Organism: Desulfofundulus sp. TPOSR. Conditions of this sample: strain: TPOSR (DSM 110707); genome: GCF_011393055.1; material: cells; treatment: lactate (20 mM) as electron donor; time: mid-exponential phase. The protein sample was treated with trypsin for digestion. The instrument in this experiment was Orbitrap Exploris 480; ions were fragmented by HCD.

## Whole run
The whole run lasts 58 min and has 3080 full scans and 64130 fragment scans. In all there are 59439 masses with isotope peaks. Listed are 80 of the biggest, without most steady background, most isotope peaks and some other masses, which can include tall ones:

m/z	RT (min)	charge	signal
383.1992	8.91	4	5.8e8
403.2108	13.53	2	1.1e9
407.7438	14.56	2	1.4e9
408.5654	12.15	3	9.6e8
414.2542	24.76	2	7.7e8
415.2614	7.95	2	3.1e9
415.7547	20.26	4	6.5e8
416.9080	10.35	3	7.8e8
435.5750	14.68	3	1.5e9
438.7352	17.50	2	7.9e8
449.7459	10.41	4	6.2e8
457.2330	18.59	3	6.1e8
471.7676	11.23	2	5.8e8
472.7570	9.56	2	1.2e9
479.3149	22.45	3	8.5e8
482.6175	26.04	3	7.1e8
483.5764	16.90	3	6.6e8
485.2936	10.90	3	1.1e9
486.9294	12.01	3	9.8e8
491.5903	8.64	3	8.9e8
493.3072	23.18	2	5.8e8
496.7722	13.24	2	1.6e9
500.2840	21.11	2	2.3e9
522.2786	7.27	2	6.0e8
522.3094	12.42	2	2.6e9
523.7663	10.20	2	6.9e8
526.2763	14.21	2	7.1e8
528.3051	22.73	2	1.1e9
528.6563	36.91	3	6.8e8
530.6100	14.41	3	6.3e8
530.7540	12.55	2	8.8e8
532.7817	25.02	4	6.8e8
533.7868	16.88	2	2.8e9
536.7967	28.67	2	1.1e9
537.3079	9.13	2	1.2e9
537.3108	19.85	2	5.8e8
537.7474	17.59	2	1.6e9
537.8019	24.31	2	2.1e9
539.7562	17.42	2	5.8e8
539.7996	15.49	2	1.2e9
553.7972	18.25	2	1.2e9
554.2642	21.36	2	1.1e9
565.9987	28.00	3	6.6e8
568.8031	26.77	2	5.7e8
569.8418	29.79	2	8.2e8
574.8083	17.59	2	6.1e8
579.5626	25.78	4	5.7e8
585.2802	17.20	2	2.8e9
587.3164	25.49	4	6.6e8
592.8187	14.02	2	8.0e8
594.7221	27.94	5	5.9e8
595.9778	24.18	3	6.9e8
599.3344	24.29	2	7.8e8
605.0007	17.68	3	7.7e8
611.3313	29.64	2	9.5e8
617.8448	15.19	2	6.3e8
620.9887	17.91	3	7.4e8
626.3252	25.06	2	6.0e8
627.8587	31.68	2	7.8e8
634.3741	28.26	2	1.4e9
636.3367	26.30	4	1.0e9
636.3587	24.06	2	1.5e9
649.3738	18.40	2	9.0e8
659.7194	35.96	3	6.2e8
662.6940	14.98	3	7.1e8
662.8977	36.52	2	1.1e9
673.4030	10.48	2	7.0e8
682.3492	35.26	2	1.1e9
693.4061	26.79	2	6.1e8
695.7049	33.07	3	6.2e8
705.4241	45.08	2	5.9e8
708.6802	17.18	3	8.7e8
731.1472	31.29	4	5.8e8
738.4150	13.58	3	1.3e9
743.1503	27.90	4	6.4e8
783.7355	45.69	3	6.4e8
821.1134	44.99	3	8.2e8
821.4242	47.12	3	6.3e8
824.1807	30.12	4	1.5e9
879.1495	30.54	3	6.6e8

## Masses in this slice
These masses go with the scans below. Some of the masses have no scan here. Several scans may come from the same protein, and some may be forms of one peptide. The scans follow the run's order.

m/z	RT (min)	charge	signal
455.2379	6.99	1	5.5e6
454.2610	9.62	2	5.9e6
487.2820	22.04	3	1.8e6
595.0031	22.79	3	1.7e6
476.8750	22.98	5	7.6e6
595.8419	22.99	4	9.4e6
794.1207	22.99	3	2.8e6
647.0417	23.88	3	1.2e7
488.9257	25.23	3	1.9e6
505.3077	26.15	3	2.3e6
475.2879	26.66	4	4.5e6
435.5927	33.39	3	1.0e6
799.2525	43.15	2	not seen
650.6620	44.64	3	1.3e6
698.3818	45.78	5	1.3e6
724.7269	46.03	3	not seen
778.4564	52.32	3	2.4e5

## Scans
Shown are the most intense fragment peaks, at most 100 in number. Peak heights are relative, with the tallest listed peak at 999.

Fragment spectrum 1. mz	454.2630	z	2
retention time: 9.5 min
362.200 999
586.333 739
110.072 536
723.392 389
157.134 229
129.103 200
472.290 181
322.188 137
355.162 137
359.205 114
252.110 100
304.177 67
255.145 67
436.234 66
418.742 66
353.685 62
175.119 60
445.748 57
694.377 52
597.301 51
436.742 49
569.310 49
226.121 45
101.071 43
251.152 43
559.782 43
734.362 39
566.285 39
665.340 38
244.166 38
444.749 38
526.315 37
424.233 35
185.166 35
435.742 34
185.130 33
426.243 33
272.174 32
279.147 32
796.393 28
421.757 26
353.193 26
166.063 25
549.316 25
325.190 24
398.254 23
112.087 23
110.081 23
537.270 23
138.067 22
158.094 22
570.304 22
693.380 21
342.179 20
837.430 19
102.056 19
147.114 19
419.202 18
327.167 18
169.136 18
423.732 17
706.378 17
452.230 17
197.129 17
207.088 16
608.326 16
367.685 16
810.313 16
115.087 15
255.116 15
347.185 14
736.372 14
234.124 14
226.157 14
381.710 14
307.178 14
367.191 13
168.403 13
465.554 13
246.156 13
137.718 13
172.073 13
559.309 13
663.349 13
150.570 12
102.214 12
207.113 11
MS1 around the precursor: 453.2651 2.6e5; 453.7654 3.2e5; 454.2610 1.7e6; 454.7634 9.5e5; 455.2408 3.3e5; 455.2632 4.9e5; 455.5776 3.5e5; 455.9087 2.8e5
Proposed peptide: AIHNLSPR
Confidence in the match: confident, 98%
Protein: PAS domain S-box-containing protein (SAMN02745219_02670, A0A1M6JQM9, Desulfofundulus thermosubterraneus)
Fragment annotation:
110.072: imm. H
112.087: imm. R-NH3
157.134: a2
158.094: y1-NH3
175.119: y1
185.130: b2
251.152: int IH
252.110: int HN
255.145: y2-NH3
272.174: y2
304.177: b3-H2O
322.188: b3
342.179: y3-NH3
353.193: y6-H2O(2+)
353.685: y6-NH3(2+)
359.205: y3
362.200: y6(2+)
418.742: y7(2+)
419.202: b4-NH3
436.234: b4
445.748: precursor-NH3(2+)
452.230: int HNLS
472.290: y4
549.316: b5
569.310: y5-NH3
586.333: y5
723.392: y6

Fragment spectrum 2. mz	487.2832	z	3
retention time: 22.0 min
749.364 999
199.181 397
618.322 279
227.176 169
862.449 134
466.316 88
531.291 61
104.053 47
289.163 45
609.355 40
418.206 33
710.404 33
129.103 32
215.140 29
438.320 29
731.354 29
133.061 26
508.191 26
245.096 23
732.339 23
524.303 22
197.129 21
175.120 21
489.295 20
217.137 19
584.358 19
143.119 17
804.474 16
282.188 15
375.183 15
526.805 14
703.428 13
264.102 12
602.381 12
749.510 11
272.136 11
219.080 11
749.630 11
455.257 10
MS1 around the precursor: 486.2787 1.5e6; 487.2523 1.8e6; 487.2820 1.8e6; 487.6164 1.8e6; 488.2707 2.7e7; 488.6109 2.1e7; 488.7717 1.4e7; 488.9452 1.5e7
Proposed peptide: ELGIDKTTLWRK
Confidence in the match: probable, 90%
Protein: PAS domain S-box-containing protein (SAMN02745219_02670, A0A1M6JQM9, Desulfofundulus thermosubterraneus)
Fragment annotation:
129.103: y1-H2O
215.140: a2
489.295: y3
524.303: y8(2+)
602.381: y4
609.355: y10(2+)
703.428: y5
804.474: y6

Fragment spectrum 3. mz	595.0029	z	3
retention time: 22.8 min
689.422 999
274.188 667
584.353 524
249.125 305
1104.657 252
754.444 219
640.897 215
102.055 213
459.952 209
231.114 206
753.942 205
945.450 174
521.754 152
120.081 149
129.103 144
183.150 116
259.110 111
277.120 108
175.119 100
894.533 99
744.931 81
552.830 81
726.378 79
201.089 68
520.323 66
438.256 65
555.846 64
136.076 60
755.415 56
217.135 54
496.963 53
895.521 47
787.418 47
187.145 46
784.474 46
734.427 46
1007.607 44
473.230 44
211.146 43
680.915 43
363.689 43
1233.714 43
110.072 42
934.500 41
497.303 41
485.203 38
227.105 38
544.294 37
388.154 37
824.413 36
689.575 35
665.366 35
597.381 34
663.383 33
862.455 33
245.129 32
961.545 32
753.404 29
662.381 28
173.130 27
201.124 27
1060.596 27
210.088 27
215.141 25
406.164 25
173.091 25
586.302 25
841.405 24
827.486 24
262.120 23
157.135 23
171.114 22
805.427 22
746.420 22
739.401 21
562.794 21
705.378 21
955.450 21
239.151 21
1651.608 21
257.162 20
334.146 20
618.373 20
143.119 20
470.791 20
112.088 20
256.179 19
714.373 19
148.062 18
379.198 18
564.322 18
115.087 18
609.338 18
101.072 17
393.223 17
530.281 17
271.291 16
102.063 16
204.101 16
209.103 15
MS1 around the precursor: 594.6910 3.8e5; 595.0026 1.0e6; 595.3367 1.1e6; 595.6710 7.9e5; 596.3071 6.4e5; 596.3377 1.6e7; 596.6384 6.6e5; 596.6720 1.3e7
Proposed peptide: EFEPLGAVRPVKADVR
Confidence in the match: confident, 99%
Protein: PAS domain S-box-containing protein (SAMN02745219_02670, A0A1M6JQM9, Desulfofundulus thermosubterraneus)
Fragment annotation:
102.055: a1
112.088: imm. R-NH3
120.081: imm. F
143.119: int LG-CO
171.114: int LG
175.119: y1
183.150: int PL-CO
211.146: int PL
227.105: int EP
249.125: a2
256.179: y2-H2O
257.162: y2-NH3
259.110: b2-H2O
274.188: y2
277.120: b2
388.154: b3-H2O
406.164: b3
459.952: y13(3+)
470.791: y8(2+)
485.203: b4-H2O
520.323: y9(2+)
555.846: y10(2+)
584.353: y11(2+)
640.897: y12(2+)
662.381: b12(2+)
680.915: y13-NH3(2+)
689.422: y13(2+)
744.931: y14-H2O(2+)
753.942: y14(2+)
754.444: y14(2+)+i
755.415: b14(2+)
784.474: y7
827.486: y15(2+)

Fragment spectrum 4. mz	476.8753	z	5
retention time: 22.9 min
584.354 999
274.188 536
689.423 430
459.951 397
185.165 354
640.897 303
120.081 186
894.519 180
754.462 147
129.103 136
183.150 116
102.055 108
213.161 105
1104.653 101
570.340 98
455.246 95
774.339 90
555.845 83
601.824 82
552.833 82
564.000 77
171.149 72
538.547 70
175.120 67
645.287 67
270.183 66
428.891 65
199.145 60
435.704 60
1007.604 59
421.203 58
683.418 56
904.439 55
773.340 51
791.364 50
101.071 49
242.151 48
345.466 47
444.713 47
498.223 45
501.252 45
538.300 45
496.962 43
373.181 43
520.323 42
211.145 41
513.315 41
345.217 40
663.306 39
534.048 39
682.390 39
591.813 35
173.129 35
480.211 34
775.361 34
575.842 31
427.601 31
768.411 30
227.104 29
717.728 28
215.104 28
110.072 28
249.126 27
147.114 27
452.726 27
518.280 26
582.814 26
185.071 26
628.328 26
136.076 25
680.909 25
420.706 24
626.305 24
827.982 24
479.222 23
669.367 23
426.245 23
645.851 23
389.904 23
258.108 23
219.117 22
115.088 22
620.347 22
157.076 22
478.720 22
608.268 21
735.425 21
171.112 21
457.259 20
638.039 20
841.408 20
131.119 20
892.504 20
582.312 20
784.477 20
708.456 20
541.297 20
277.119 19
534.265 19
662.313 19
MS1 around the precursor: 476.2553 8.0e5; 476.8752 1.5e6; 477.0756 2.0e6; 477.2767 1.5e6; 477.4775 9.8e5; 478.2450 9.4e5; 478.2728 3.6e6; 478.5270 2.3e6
Compared with scan 3, the neutral mass is about 597.35 Da heavier. Shared peaks include that scan's y2, y7, y9(2+), y10(2+), y11(2+), y12(2+), y13(2+) and y13(3+).
Proposed peptide: VLQEKEFEPLGAVRPVKADVR
Confidence in the match: probable, 90%
Protein: PAS domain S-box-containing protein (SAMN02745219_02670, A0A1M6JQM9, Desulfofundulus thermosubterraneus)
Fragment annotation:
101.071: imm. Q
102.055: imm. E
120.081: imm. F
171.112: int LG
175.120: y1
183.150: int PL-CO
185.165: a2
211.145: int PL
213.161: b2
215.104: int DV
227.104: int EP
242.151: int LQ
249.126: int EF-CO
258.108: int QE
274.188: y2
277.119: int EF
389.904: y11(3+)
427.601: y12(3+)
459.951: y13(3+)
520.323: y9(2+)
555.845: y10(2+)
570.340: y5-H2O
575.842: y11-NH3(2+)
584.354: y11(2+)
640.897: y12(2+)
680.909: y13-NH3(2+)
689.423: y13(2+)
784.477: y7

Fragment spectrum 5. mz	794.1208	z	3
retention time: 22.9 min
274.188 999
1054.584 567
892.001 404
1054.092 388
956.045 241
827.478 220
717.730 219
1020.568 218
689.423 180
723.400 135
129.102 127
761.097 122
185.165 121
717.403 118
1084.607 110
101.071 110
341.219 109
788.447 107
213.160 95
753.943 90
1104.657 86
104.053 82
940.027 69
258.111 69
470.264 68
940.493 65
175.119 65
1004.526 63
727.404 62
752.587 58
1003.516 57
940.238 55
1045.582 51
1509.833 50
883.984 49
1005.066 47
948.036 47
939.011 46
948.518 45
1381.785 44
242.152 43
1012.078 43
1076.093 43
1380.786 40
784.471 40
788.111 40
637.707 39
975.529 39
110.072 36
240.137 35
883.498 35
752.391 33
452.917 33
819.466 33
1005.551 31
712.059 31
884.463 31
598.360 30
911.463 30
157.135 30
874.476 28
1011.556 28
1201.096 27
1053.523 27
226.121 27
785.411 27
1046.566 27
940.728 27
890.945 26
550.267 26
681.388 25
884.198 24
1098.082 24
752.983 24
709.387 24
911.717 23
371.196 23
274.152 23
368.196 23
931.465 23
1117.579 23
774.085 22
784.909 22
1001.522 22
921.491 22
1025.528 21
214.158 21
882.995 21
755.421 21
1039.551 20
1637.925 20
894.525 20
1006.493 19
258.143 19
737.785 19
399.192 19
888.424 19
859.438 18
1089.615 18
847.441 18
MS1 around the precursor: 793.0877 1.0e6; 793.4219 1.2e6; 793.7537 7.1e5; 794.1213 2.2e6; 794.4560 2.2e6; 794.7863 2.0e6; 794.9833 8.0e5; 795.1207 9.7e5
Same neutral mass as scan 4, at another charge and at about the same time. Recurring here: that scan's b2, y1, y2, y7 and y13(2+).
Proposed peptide: VLQEKEFEPLGAVRPVKADVR
Confidence in the match: confident, 99%
Protein: PAS domain S-box-containing protein (SAMN02745219_02670, A0A1M6JQM9, Desulfofundulus thermosubterraneus)
Fragment annotation:
101.071: imm. Q
175.119: y1
185.165: a2
213.160: b2
214.158: int LQ-CO
242.152: int LQ
258.111: int QE
274.188: y2
341.219: b3
371.196: int LQE
470.264: b4
598.360: b5
689.423: y13(2+)
709.387: b6-H2O
723.400: y19(3+)
727.404: b6
753.943: y14(2+)
761.097: y20(3+)
784.471: y7
788.111: precursor-H2O(3+)
788.447: precursor-NH3(3+)
827.478: y15(2+)
874.476: b7
882.995: y16-H2O(2+)
883.498: y16-NH3(2+)
892.001: y16(2+)
956.045: y17(2+)
1003.516: b8
1004.526: b8+i
1011.556: y18-H2O(2+)
1020.568: y18(2+)
1045.582: b19-NH3(2+)
1054.092: b19(2+)
1054.584: b19(2+)+i
1076.093: y19-NH3(2+)
1084.607: y19(2+)

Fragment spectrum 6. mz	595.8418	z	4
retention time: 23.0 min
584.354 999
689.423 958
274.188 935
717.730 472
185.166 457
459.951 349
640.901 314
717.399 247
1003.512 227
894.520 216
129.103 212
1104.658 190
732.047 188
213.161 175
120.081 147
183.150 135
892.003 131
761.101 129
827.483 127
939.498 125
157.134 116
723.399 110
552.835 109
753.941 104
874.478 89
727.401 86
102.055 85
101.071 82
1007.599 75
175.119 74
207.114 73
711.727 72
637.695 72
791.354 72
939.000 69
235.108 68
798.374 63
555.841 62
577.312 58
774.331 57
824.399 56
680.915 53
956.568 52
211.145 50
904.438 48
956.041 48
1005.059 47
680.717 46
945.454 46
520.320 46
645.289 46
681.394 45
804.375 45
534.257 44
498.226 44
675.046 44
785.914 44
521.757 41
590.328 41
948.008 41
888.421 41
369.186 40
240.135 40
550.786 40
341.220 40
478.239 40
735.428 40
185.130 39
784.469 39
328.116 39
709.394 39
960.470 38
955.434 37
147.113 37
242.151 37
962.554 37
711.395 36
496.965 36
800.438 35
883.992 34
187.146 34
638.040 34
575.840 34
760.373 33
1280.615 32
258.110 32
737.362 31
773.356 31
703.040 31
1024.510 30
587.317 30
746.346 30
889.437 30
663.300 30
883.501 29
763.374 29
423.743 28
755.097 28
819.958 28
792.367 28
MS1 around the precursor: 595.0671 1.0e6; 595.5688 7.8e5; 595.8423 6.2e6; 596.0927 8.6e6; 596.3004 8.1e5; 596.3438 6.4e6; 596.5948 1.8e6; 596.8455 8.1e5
Same neutral mass as scan 4, at another charge and at about the same time. The peaks in common include that scan's y2, y7, y9(2+), y10(2+), y11(2+), y12(2+), y13(2+) and y13(3+).
Proposed peptide: VLQEKEFEPLGAVRPVKADVR
Confidence in the match: confident, 99%
Protein: PAS domain S-box-containing protein (SAMN02745219_02670, A0A1M6JQM9, Desulfofundulus thermosubterraneus)
Fragment annotation:
101.071: imm. Q
102.055: imm. E
120.081: imm. F
175.119: y1
183.150: int PL-CO
185.166: a2
211.145: int PL
213.161: b2
242.151: int LQ
258.110: int QE
274.188: y2
341.220: b3
459.951: y13(3+)
520.320: y9(2+)
534.257: int EKEF
550.786: b9(2+)
555.841: y10(2+)
575.840: y11-NH3(2+)
584.354: y11(2+)
637.695: y17(3+)
640.901: y12(2+)
680.717: y18(3+)
680.915: y13-NH3(2+)
689.423: y13(2+)
709.394: b6-H2O
723.399: y19(3+)
727.401: b6
753.941: y14(2+)
761.101: y20(3+)
784.469: y7
827.483: y15(2+)
874.478: b7
892.003: y16(2+)
956.041: y17(2+)
1003.512: b8

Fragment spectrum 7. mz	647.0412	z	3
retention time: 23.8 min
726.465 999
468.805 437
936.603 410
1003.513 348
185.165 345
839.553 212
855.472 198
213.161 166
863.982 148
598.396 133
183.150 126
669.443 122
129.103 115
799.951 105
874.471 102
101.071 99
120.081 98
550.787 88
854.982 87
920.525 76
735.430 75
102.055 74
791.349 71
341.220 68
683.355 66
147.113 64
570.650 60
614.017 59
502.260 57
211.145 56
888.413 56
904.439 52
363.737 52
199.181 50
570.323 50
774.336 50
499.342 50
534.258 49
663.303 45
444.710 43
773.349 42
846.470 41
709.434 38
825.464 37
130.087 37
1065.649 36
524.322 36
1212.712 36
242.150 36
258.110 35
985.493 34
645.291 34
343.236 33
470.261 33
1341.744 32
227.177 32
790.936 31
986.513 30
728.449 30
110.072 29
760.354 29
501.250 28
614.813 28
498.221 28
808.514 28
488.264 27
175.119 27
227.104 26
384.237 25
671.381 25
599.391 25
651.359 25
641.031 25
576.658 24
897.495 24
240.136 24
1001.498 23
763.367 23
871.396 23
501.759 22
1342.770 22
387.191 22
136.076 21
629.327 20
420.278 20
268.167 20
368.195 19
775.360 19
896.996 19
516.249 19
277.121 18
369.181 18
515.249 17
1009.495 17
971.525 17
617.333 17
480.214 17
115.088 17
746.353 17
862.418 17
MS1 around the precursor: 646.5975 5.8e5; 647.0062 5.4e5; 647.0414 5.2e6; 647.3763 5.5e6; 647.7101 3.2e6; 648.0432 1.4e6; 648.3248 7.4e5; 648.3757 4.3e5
Against scan 6, the neutral mass is about 441.24 Da lighter. Recurring here: that scan's b2, b3, b7, b8 and b9(2+). Shifted by that mass, divided by the ion's charge: scan 6's y7 to 343.236 (y3 here), y11(2+) to 363.737 (y7(2+) here), y12(2+) to 420.278 (y8(2+) here), y13(2+) to 468.805 (y9(2+) here), y16(2+) to 671.381 (y12(2+) here).
Proposed peptide: VLQEKEFEPLGAVRPVK
Confidence in the match: confident, 99%
Protein: PAS domain S-box-containing protein (SAMN02745219_02670, A0A1M6JQM9, Desulfofundulus thermosubterraneus)
Fragment annotation:
101.071: imm. Q
102.055: imm. E
120.081: imm. F
129.103: y1-H2O
130.087: y1-NH3
147.113: y1
183.150: int PL-CO
185.165: a2
211.145: int PL
213.161: b2
227.104: int EP
242.150: int LQ
258.110: int QE
268.167: int PLG
277.121: int EF
341.220: b3
343.236: y3
363.737: y7(2+)
369.181: int EKE-H2O
384.237: int GAVR
387.191: int EKE
420.278: y8(2+)
468.805: y9(2+)
470.261: b4
499.342: y4
502.260: b8(2+)
515.249: int QEKE
524.322: y10-H2O(2+)
534.258: int EKEF
550.787: b9(2+)
614.017: y16(3+)
641.031: precursor-H2O(3+)
669.443: y6
671.381: y12(2+)
709.434: y7-NH3
726.465: y7
735.430: y13(2+)
799.951: y14(2+)
839.553: y8
846.470: a7
854.982: y15-H2O(2+)
855.472: y15-NH3(2+)
863.982: y15(2+)
874.471: b7
896.996: b16(2+)
897.495: b16(2+)+i
920.525: y16(2+)
936.603: y9
1003.513: b8
1065.649: y10
1212.712: y11

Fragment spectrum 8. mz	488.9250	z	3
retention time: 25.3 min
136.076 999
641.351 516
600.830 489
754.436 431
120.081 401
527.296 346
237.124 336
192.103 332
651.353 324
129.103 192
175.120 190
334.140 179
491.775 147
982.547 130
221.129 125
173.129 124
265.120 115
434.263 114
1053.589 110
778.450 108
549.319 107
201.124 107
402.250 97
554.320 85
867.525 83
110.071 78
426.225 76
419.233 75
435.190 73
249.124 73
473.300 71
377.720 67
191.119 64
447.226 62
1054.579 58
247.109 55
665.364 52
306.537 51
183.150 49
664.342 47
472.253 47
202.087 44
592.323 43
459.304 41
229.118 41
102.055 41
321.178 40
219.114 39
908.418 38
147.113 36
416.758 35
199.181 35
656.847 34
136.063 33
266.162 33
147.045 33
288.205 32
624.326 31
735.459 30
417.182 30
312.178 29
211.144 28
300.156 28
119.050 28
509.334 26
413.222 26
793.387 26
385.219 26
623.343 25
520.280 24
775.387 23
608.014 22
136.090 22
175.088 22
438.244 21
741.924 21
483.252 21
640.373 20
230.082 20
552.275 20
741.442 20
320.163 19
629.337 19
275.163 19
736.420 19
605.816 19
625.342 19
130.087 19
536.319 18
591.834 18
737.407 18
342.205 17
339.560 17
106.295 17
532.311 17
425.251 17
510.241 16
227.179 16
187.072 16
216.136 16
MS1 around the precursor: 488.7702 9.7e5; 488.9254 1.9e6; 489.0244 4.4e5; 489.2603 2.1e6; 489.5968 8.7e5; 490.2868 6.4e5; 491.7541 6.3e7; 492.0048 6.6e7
Proposed peptide: YTFADIISKNHR
Confidence in the match: confident, 99%
Protein: PAS domain S-box-containing protein (SAMN02745219_02670, A0A1M6JQM9, Desulfofundulus thermosubterraneus)
Fragment annotation:
110.071: imm. H
120.081: imm. F
136.076: imm. Y
173.129: int IS-CO
175.120: y1
187.072: int AD
191.119: int FA-CO
201.124: int IS
216.136: int SK
219.114: int FA
221.129: int TF-CO
229.118: int DI
237.124: a2
247.109: b2-H2O
249.124: int TF
265.120: b2
300.156: int ADI
312.178: y2
320.163: int TFA
321.178: y5(2+)
334.140: int FAD
342.205: int DII
377.720: y6(2+)
426.225: y3
434.263: y7(2+)
435.190: int TFAD
447.226: int FADI
483.252: precursor-NH3(3+)
491.775: y8(2+)
520.280: b9(2+)
527.296: y9(2+)
554.320: y4
591.834: y10-H2O(2+)
592.323: y10-NH3(2+)
600.830: y10(2+)
623.343: y5-H2O
624.326: y5-NH3
641.351: y5
651.353: y11(2+)
736.420: y6-H2O
737.407: y6-NH3
754.436: y6
867.525: y7
982.547: y8
1053.589: y9
Likely interfering peptide: HKVEKLPIVDEDFNLR, charge 4, m/z 488.77; its peaks: b2 266.162, y2 288.205, y3 402.250, y4 549.319, y5 664.342, b6 735.459, y6 793.387, y7 908.418

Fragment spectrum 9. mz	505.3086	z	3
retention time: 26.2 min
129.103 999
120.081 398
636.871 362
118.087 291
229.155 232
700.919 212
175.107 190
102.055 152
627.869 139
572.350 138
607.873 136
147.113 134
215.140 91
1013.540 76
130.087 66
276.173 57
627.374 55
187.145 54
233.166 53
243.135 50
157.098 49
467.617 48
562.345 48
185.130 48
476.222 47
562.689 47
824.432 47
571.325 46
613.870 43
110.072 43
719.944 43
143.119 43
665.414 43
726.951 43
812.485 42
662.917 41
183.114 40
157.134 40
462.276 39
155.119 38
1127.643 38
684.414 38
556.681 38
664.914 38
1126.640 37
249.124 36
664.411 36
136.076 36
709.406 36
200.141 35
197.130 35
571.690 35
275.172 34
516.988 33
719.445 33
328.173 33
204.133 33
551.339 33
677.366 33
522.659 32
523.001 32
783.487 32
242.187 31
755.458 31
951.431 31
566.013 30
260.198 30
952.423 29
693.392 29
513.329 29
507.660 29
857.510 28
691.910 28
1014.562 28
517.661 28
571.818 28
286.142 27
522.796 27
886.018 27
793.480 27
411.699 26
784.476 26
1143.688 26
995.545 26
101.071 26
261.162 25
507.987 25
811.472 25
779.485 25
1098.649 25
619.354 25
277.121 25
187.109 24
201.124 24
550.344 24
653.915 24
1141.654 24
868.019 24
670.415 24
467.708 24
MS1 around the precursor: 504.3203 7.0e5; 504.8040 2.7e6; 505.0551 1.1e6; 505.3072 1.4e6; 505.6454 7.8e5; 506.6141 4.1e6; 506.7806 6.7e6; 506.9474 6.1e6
Proposed peptide: LKELQERFPLLK
Confidence in the match: confident, 99%
Protein: Putrescine aminotransferase (SAMN02745219_02967, A0A1M6KTR8, Desulfofundulus thermosubterraneus)
Fragment annotation:
101.071: imm. Q
102.055: imm. E
120.081: imm. F
129.103: y1-H2O
130.087: y1-NH3
147.113: y1
187.145: y3(2+)
242.187: b2
260.198: y2
467.617: y11(3+)
522.796: b8(2+)
571.325: b9(2+)
572.350: y9(2+)
619.354: b10-NH3(2+)
627.869: b10(2+)
636.871: y10(2+)
684.414: b11(2+)
691.910: y11-H2O(2+)
700.919: y11(2+)
1143.688: y9

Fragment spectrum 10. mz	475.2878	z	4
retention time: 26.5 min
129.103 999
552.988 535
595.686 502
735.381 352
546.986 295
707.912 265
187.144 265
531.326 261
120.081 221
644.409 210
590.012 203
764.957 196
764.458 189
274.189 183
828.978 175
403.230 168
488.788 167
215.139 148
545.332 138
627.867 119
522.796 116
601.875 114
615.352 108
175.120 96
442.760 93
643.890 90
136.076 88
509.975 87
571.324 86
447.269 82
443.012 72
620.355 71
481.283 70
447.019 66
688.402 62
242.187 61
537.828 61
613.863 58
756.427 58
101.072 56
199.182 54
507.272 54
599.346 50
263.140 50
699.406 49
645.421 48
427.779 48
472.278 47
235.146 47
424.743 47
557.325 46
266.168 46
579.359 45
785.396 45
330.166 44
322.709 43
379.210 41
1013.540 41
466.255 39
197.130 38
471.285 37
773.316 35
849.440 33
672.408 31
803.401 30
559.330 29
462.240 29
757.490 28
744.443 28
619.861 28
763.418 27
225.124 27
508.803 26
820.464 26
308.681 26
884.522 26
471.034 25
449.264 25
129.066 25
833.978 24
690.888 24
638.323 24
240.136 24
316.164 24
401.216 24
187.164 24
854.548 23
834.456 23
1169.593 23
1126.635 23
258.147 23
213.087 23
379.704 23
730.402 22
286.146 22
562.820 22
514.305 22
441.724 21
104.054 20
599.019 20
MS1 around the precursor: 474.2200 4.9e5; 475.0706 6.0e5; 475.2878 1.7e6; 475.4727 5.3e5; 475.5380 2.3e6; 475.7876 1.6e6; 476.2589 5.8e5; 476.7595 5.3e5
Compared with scan 9, the neutral mass is about 384.22 Da heavier. The peaks in common include that scan's b2, b8(2+), b9(2+) and b10(2+). Moved by the same mass, divided by the ion's charge: that scan's y1 to 531.326 (y4 here), y2 to 644.409 (y5 here), y9(2+) to 764.458 (y12(2+) here), y10(2+) to 828.978 (y13(2+) here), y11(3+) to 595.686 (y14(3+) here).
Proposed peptide: LKELQERFPLLKEVR
Confidence in the match: confident, 99%
Protein: Putrescine aminotransferase (SAMN02745219_02967, A0A1M6KTR8, Desulfofundulus thermosubterraneus)
Fragment annotation:
101.072: imm. Q
120.081: imm. F
175.120: y1
240.136: int KE-H2O
242.187: b2
258.147: int KE
266.168: y4(2+)
274.189: y2
322.709: y5(2+)
403.230: y3
427.779: y7(2+)
447.019: y14(4+)
447.269: y14(4+)+i
449.264: b7(2+)
471.034: precursor-NH3(4+)
471.285: precursor-NH3(4+)+i
472.278: y11(3+)
509.975: y12(3+)
514.305: y4-NH3
522.796: b8(2+)
531.326: y4
552.988: y13(3+)
571.324: b9(2+)
579.359: y9(2+)
595.686: y14(3+)
627.867: b10(2+)
643.890: y10(2+)
644.409: y5
699.406: y11-NH3(2+)
707.912: y11(2+)
757.490: y6
764.458: y12(2+)
764.957: y12(2+)+i
820.464: y13-NH3(2+)
828.978: y13(2+)
854.548: y7
884.522: y14-NH3(2+)

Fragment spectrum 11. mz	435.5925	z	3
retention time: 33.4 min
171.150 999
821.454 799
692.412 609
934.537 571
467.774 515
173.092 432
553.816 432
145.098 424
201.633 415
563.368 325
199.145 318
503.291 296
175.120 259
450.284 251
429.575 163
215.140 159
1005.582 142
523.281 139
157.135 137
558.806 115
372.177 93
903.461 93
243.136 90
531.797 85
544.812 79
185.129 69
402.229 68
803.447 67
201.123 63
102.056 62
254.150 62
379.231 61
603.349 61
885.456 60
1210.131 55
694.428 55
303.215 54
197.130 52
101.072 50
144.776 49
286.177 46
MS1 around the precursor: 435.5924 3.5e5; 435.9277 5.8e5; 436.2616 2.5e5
Proposed peptide: VVTALEEIFKR
Confidence in the match: confident, 99%
Protein: Putrescine aminotransferase (SAMN02745219_02967, A0A1M6KTR8, Desulfofundulus thermosubterraneus)
Fragment annotation:
102.056: imm. E
145.098: int TA-CO
157.135: int AL-CO
171.150: a2
173.092: int TA
175.120: y1
185.129: int AL
199.145: b2
201.123: int VT
215.140: int LE-CO
243.136: int LE
286.177: int TAL
303.215: y2
372.177: int LEE
402.229: y6-H2O(2+)
450.284: y3
467.774: y7(2+)
503.291: y8(2+)
544.812: y9-H2O(2+)
553.816: y9(2+)
563.368: y4
603.349: y10(2+)
692.412: y5
803.447: y6-H2O
821.454: y6
934.537: y7
1005.582: y8

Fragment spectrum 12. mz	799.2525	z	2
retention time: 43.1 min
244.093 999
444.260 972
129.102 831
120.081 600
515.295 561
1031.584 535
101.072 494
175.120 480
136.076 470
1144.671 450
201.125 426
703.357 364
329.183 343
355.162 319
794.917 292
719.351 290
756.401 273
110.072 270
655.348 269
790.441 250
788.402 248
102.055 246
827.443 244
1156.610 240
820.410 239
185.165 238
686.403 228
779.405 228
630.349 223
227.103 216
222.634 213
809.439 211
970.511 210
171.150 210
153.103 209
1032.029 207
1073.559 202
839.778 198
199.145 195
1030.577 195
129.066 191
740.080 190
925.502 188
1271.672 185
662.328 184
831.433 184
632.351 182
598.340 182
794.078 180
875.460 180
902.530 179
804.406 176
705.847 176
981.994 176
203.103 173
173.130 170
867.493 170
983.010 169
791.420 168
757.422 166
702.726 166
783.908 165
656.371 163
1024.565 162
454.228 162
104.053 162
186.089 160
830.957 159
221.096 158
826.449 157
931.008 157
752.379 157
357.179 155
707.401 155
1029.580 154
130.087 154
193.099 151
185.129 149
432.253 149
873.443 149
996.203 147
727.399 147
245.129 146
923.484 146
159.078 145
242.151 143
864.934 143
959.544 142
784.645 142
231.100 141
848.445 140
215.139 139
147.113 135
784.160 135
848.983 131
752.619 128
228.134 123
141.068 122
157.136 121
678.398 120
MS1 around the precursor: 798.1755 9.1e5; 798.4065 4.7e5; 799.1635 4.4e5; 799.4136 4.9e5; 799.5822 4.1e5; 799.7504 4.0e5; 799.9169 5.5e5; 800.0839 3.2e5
Proposed peptide: unknown

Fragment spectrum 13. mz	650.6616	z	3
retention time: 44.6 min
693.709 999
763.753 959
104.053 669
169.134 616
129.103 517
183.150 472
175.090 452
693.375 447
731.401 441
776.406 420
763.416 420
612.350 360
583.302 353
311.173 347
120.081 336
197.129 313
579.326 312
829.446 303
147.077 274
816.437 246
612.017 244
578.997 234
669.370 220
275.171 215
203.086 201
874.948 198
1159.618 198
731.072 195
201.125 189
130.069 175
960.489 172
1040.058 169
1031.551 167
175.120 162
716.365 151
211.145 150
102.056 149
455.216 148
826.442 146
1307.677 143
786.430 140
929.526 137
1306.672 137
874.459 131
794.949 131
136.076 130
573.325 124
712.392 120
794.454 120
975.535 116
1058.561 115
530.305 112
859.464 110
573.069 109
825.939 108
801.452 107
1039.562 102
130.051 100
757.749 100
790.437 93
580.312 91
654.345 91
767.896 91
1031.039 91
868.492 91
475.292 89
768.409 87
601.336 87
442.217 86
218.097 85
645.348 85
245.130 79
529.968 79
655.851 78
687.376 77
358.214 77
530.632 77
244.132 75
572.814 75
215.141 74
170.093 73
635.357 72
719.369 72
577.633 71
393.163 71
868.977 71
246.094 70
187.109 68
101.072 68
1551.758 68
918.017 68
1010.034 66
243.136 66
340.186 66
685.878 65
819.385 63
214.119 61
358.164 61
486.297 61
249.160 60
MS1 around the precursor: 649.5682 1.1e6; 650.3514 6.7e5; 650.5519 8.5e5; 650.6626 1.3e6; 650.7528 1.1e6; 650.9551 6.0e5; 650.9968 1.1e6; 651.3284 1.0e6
Proposed peptide: MAPVNMFTELFGHTVKQ
Confidence in the match: confident, 99%
Protein: Amino acid/polyamine/organocation transporter, APC superfamily (SAMN02745219_02742, A0A1M6JYS6, Desulfofundulus thermosubterraneus)
Fragment annotation:
101.072: imm. Q
102.056: imm. E
104.053: imm. M
120.081: imm. F
130.051: y1-NH3
147.077: y1
175.090: a2
203.086: b2
275.171: y2
311.173: int PVN
393.163: int NMF
442.217: int PVNM
475.292: y4
580.312: y10(2+)
583.302: y15(3+)
612.350: y5
669.370: y6
719.369: y12(2+)
816.437: y7
874.459: y15(2+)
929.526: y8
1058.561: y9
1159.618: y10
1306.672: y11
1307.677: y11+i
1551.758: y13

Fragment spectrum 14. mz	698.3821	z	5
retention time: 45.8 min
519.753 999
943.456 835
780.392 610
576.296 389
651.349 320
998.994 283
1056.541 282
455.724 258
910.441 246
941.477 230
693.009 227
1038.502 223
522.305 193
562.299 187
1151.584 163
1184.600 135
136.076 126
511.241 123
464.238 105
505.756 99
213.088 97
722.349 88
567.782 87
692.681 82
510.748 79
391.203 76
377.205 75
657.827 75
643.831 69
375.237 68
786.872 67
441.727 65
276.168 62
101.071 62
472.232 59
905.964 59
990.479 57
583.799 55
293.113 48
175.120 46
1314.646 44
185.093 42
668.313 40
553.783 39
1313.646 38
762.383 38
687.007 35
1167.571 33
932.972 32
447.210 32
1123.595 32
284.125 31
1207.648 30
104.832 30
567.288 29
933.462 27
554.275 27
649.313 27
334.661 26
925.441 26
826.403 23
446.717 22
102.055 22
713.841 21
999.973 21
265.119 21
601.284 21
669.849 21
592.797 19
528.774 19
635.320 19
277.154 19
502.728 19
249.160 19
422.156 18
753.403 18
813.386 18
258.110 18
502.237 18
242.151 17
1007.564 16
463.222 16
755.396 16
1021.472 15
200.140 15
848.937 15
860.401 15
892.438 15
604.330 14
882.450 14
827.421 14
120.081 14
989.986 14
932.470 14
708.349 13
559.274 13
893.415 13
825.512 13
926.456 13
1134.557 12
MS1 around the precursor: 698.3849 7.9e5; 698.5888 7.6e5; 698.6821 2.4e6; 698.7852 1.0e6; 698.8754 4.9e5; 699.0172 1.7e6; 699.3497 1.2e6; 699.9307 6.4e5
Proposed peptide: none found

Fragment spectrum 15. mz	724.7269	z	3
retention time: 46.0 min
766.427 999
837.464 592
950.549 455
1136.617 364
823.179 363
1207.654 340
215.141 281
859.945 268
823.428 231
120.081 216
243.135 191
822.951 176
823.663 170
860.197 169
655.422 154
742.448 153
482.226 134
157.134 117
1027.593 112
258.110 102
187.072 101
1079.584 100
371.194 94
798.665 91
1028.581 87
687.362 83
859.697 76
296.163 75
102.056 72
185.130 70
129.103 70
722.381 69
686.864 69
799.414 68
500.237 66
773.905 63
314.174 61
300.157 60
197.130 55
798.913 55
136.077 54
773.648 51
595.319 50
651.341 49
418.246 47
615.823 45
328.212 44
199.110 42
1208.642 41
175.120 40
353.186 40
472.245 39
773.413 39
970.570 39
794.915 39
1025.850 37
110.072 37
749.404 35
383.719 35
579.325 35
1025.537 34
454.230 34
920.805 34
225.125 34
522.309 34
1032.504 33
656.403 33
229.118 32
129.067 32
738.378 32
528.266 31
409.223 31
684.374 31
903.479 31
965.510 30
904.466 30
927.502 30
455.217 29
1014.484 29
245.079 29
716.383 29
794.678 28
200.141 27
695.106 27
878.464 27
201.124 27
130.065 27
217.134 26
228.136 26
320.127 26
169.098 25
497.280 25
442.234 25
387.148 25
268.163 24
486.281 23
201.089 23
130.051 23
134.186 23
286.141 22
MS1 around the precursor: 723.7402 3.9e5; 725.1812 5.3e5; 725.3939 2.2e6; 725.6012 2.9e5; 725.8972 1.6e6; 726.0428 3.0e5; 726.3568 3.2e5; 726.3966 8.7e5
Proposed peptide: AQGGTLFLDEIGDISPALQVK
Confidence in the match: probable, 90%
Protein: PAS domain S-box-containing protein (SAMN02745219_02670, A0A1M6JQM9, Desulfofundulus thermosubterraneus)
Fragment annotation:
102.056: imm. E
120.081: imm. F
129.103: y1-H2O
328.212: y6(2+)
655.422: y6
684.374: y13-NH3(2+)
742.448: y7
749.404: y14(2+)
822.951: y15(2+)
903.479: b9
970.570: y9
1014.484: b10-H2O
1027.593: y10
1032.504: b10

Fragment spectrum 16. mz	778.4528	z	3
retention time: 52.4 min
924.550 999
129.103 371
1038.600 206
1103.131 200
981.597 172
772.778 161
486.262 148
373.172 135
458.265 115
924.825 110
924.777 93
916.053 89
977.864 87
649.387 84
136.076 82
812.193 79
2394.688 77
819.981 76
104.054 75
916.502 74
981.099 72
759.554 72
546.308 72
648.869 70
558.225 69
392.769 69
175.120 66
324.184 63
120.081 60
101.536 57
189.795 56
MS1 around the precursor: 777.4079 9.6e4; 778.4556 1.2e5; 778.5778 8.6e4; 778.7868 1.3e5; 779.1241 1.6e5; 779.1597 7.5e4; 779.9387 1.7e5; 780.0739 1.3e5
Proposed peptide: KEDIPLLVEHFIDRLNILR
Confidence in the match: probable, 90%
Protein: PAS domain S-box-containing protein (SAMN02745219_02670, A0A1M6JQM9, Desulfofundulus thermosubterraneus)
Fragment annotation:
120.081: imm. F
175.120: y1
373.172: b3
392.769: y6(2+)
458.265: a4
486.262: b4
648.869: y10(2+)
772.778: precursor-NH3(3+)
924.550: y15(2+)
981.099: y16(2+)
1038.600: y17(2+)
1103.131: y18(2+)

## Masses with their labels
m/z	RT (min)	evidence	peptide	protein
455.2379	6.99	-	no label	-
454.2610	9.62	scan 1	AIHNLSPR	PAS domain S-box-containing protein (A0A1M6JQM9)
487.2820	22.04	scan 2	ELGIDKTTLWRK	PAS domain S-box-containing protein (A0A1M6JQM9)
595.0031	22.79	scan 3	EFEPLGAVRPVKADVR	PAS domain S-box-containing protein (A0A1M6JQM9)
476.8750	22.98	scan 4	VLQEKEFEPLGAVRPVKADVR	PAS domain S-box-containing protein (A0A1M6JQM9)
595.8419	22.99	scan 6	VLQEKEFEPLGAVRPVKADVR	PAS domain S-box-containing protein (A0A1M6JQM9)
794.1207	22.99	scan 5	VLQEKEFEPLGAVRPVKADVR	PAS domain S-box-containing protein (A0A1M6JQM9)
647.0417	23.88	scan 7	VLQEKEFEPLGAVRPVK	PAS domain S-box-containing protein (A0A1M6JQM9)
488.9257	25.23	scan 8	YTFADIISKNHR	PAS domain S-box-containing protein (A0A1M6JQM9)
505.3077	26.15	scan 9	LKELQERFPLLK	Putrescine aminotransferase (A0A1M6KTR8)
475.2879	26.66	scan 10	LKELQERFPLLKEVR	Putrescine aminotransferase (A0A1M6KTR8)
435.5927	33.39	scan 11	VVTALEEIFKR	Putrescine aminotransferase (A0A1M6KTR8)
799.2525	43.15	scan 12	no label	-
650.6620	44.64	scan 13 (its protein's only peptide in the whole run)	MAPVNMFTELFGHTVKQ	Amino acid/polyamine/organocation transporter, APC superfamily (A0A1M6JYS6) (rests on one peptide)
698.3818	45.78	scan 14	no label	-
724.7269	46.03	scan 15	AQGGTLFLDEIGDISPALQVK	PAS domain S-box-containing protein (A0A1M6JQM9)
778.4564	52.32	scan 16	KEDIPLLVEHFIDRLNILR	PAS domain S-box-containing protein (A0A1M6JQM9)

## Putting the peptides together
- Scans 1, 2, 3, 4, 5, 6, 7, 8, 15 and 16: 8 peptides of PAS domain S-box-containing protein (SAMN02745219_02670, A0A1M6JQM9, Desulfofundulus thermosubterraneus). These scans cover residues 133-144, 178-185, 229-249, 253-273, 313-331 and 423-434 of its 447 residues.
- Scans 9, 10 and 11: 3 peptides of Putrescine aminotransferase (SAMN02745219_02967, A0A1M6KTR8, Desulfofundulus thermosubterraneus). These scans cover residues 350-364 and 439-449 of its 472 residues.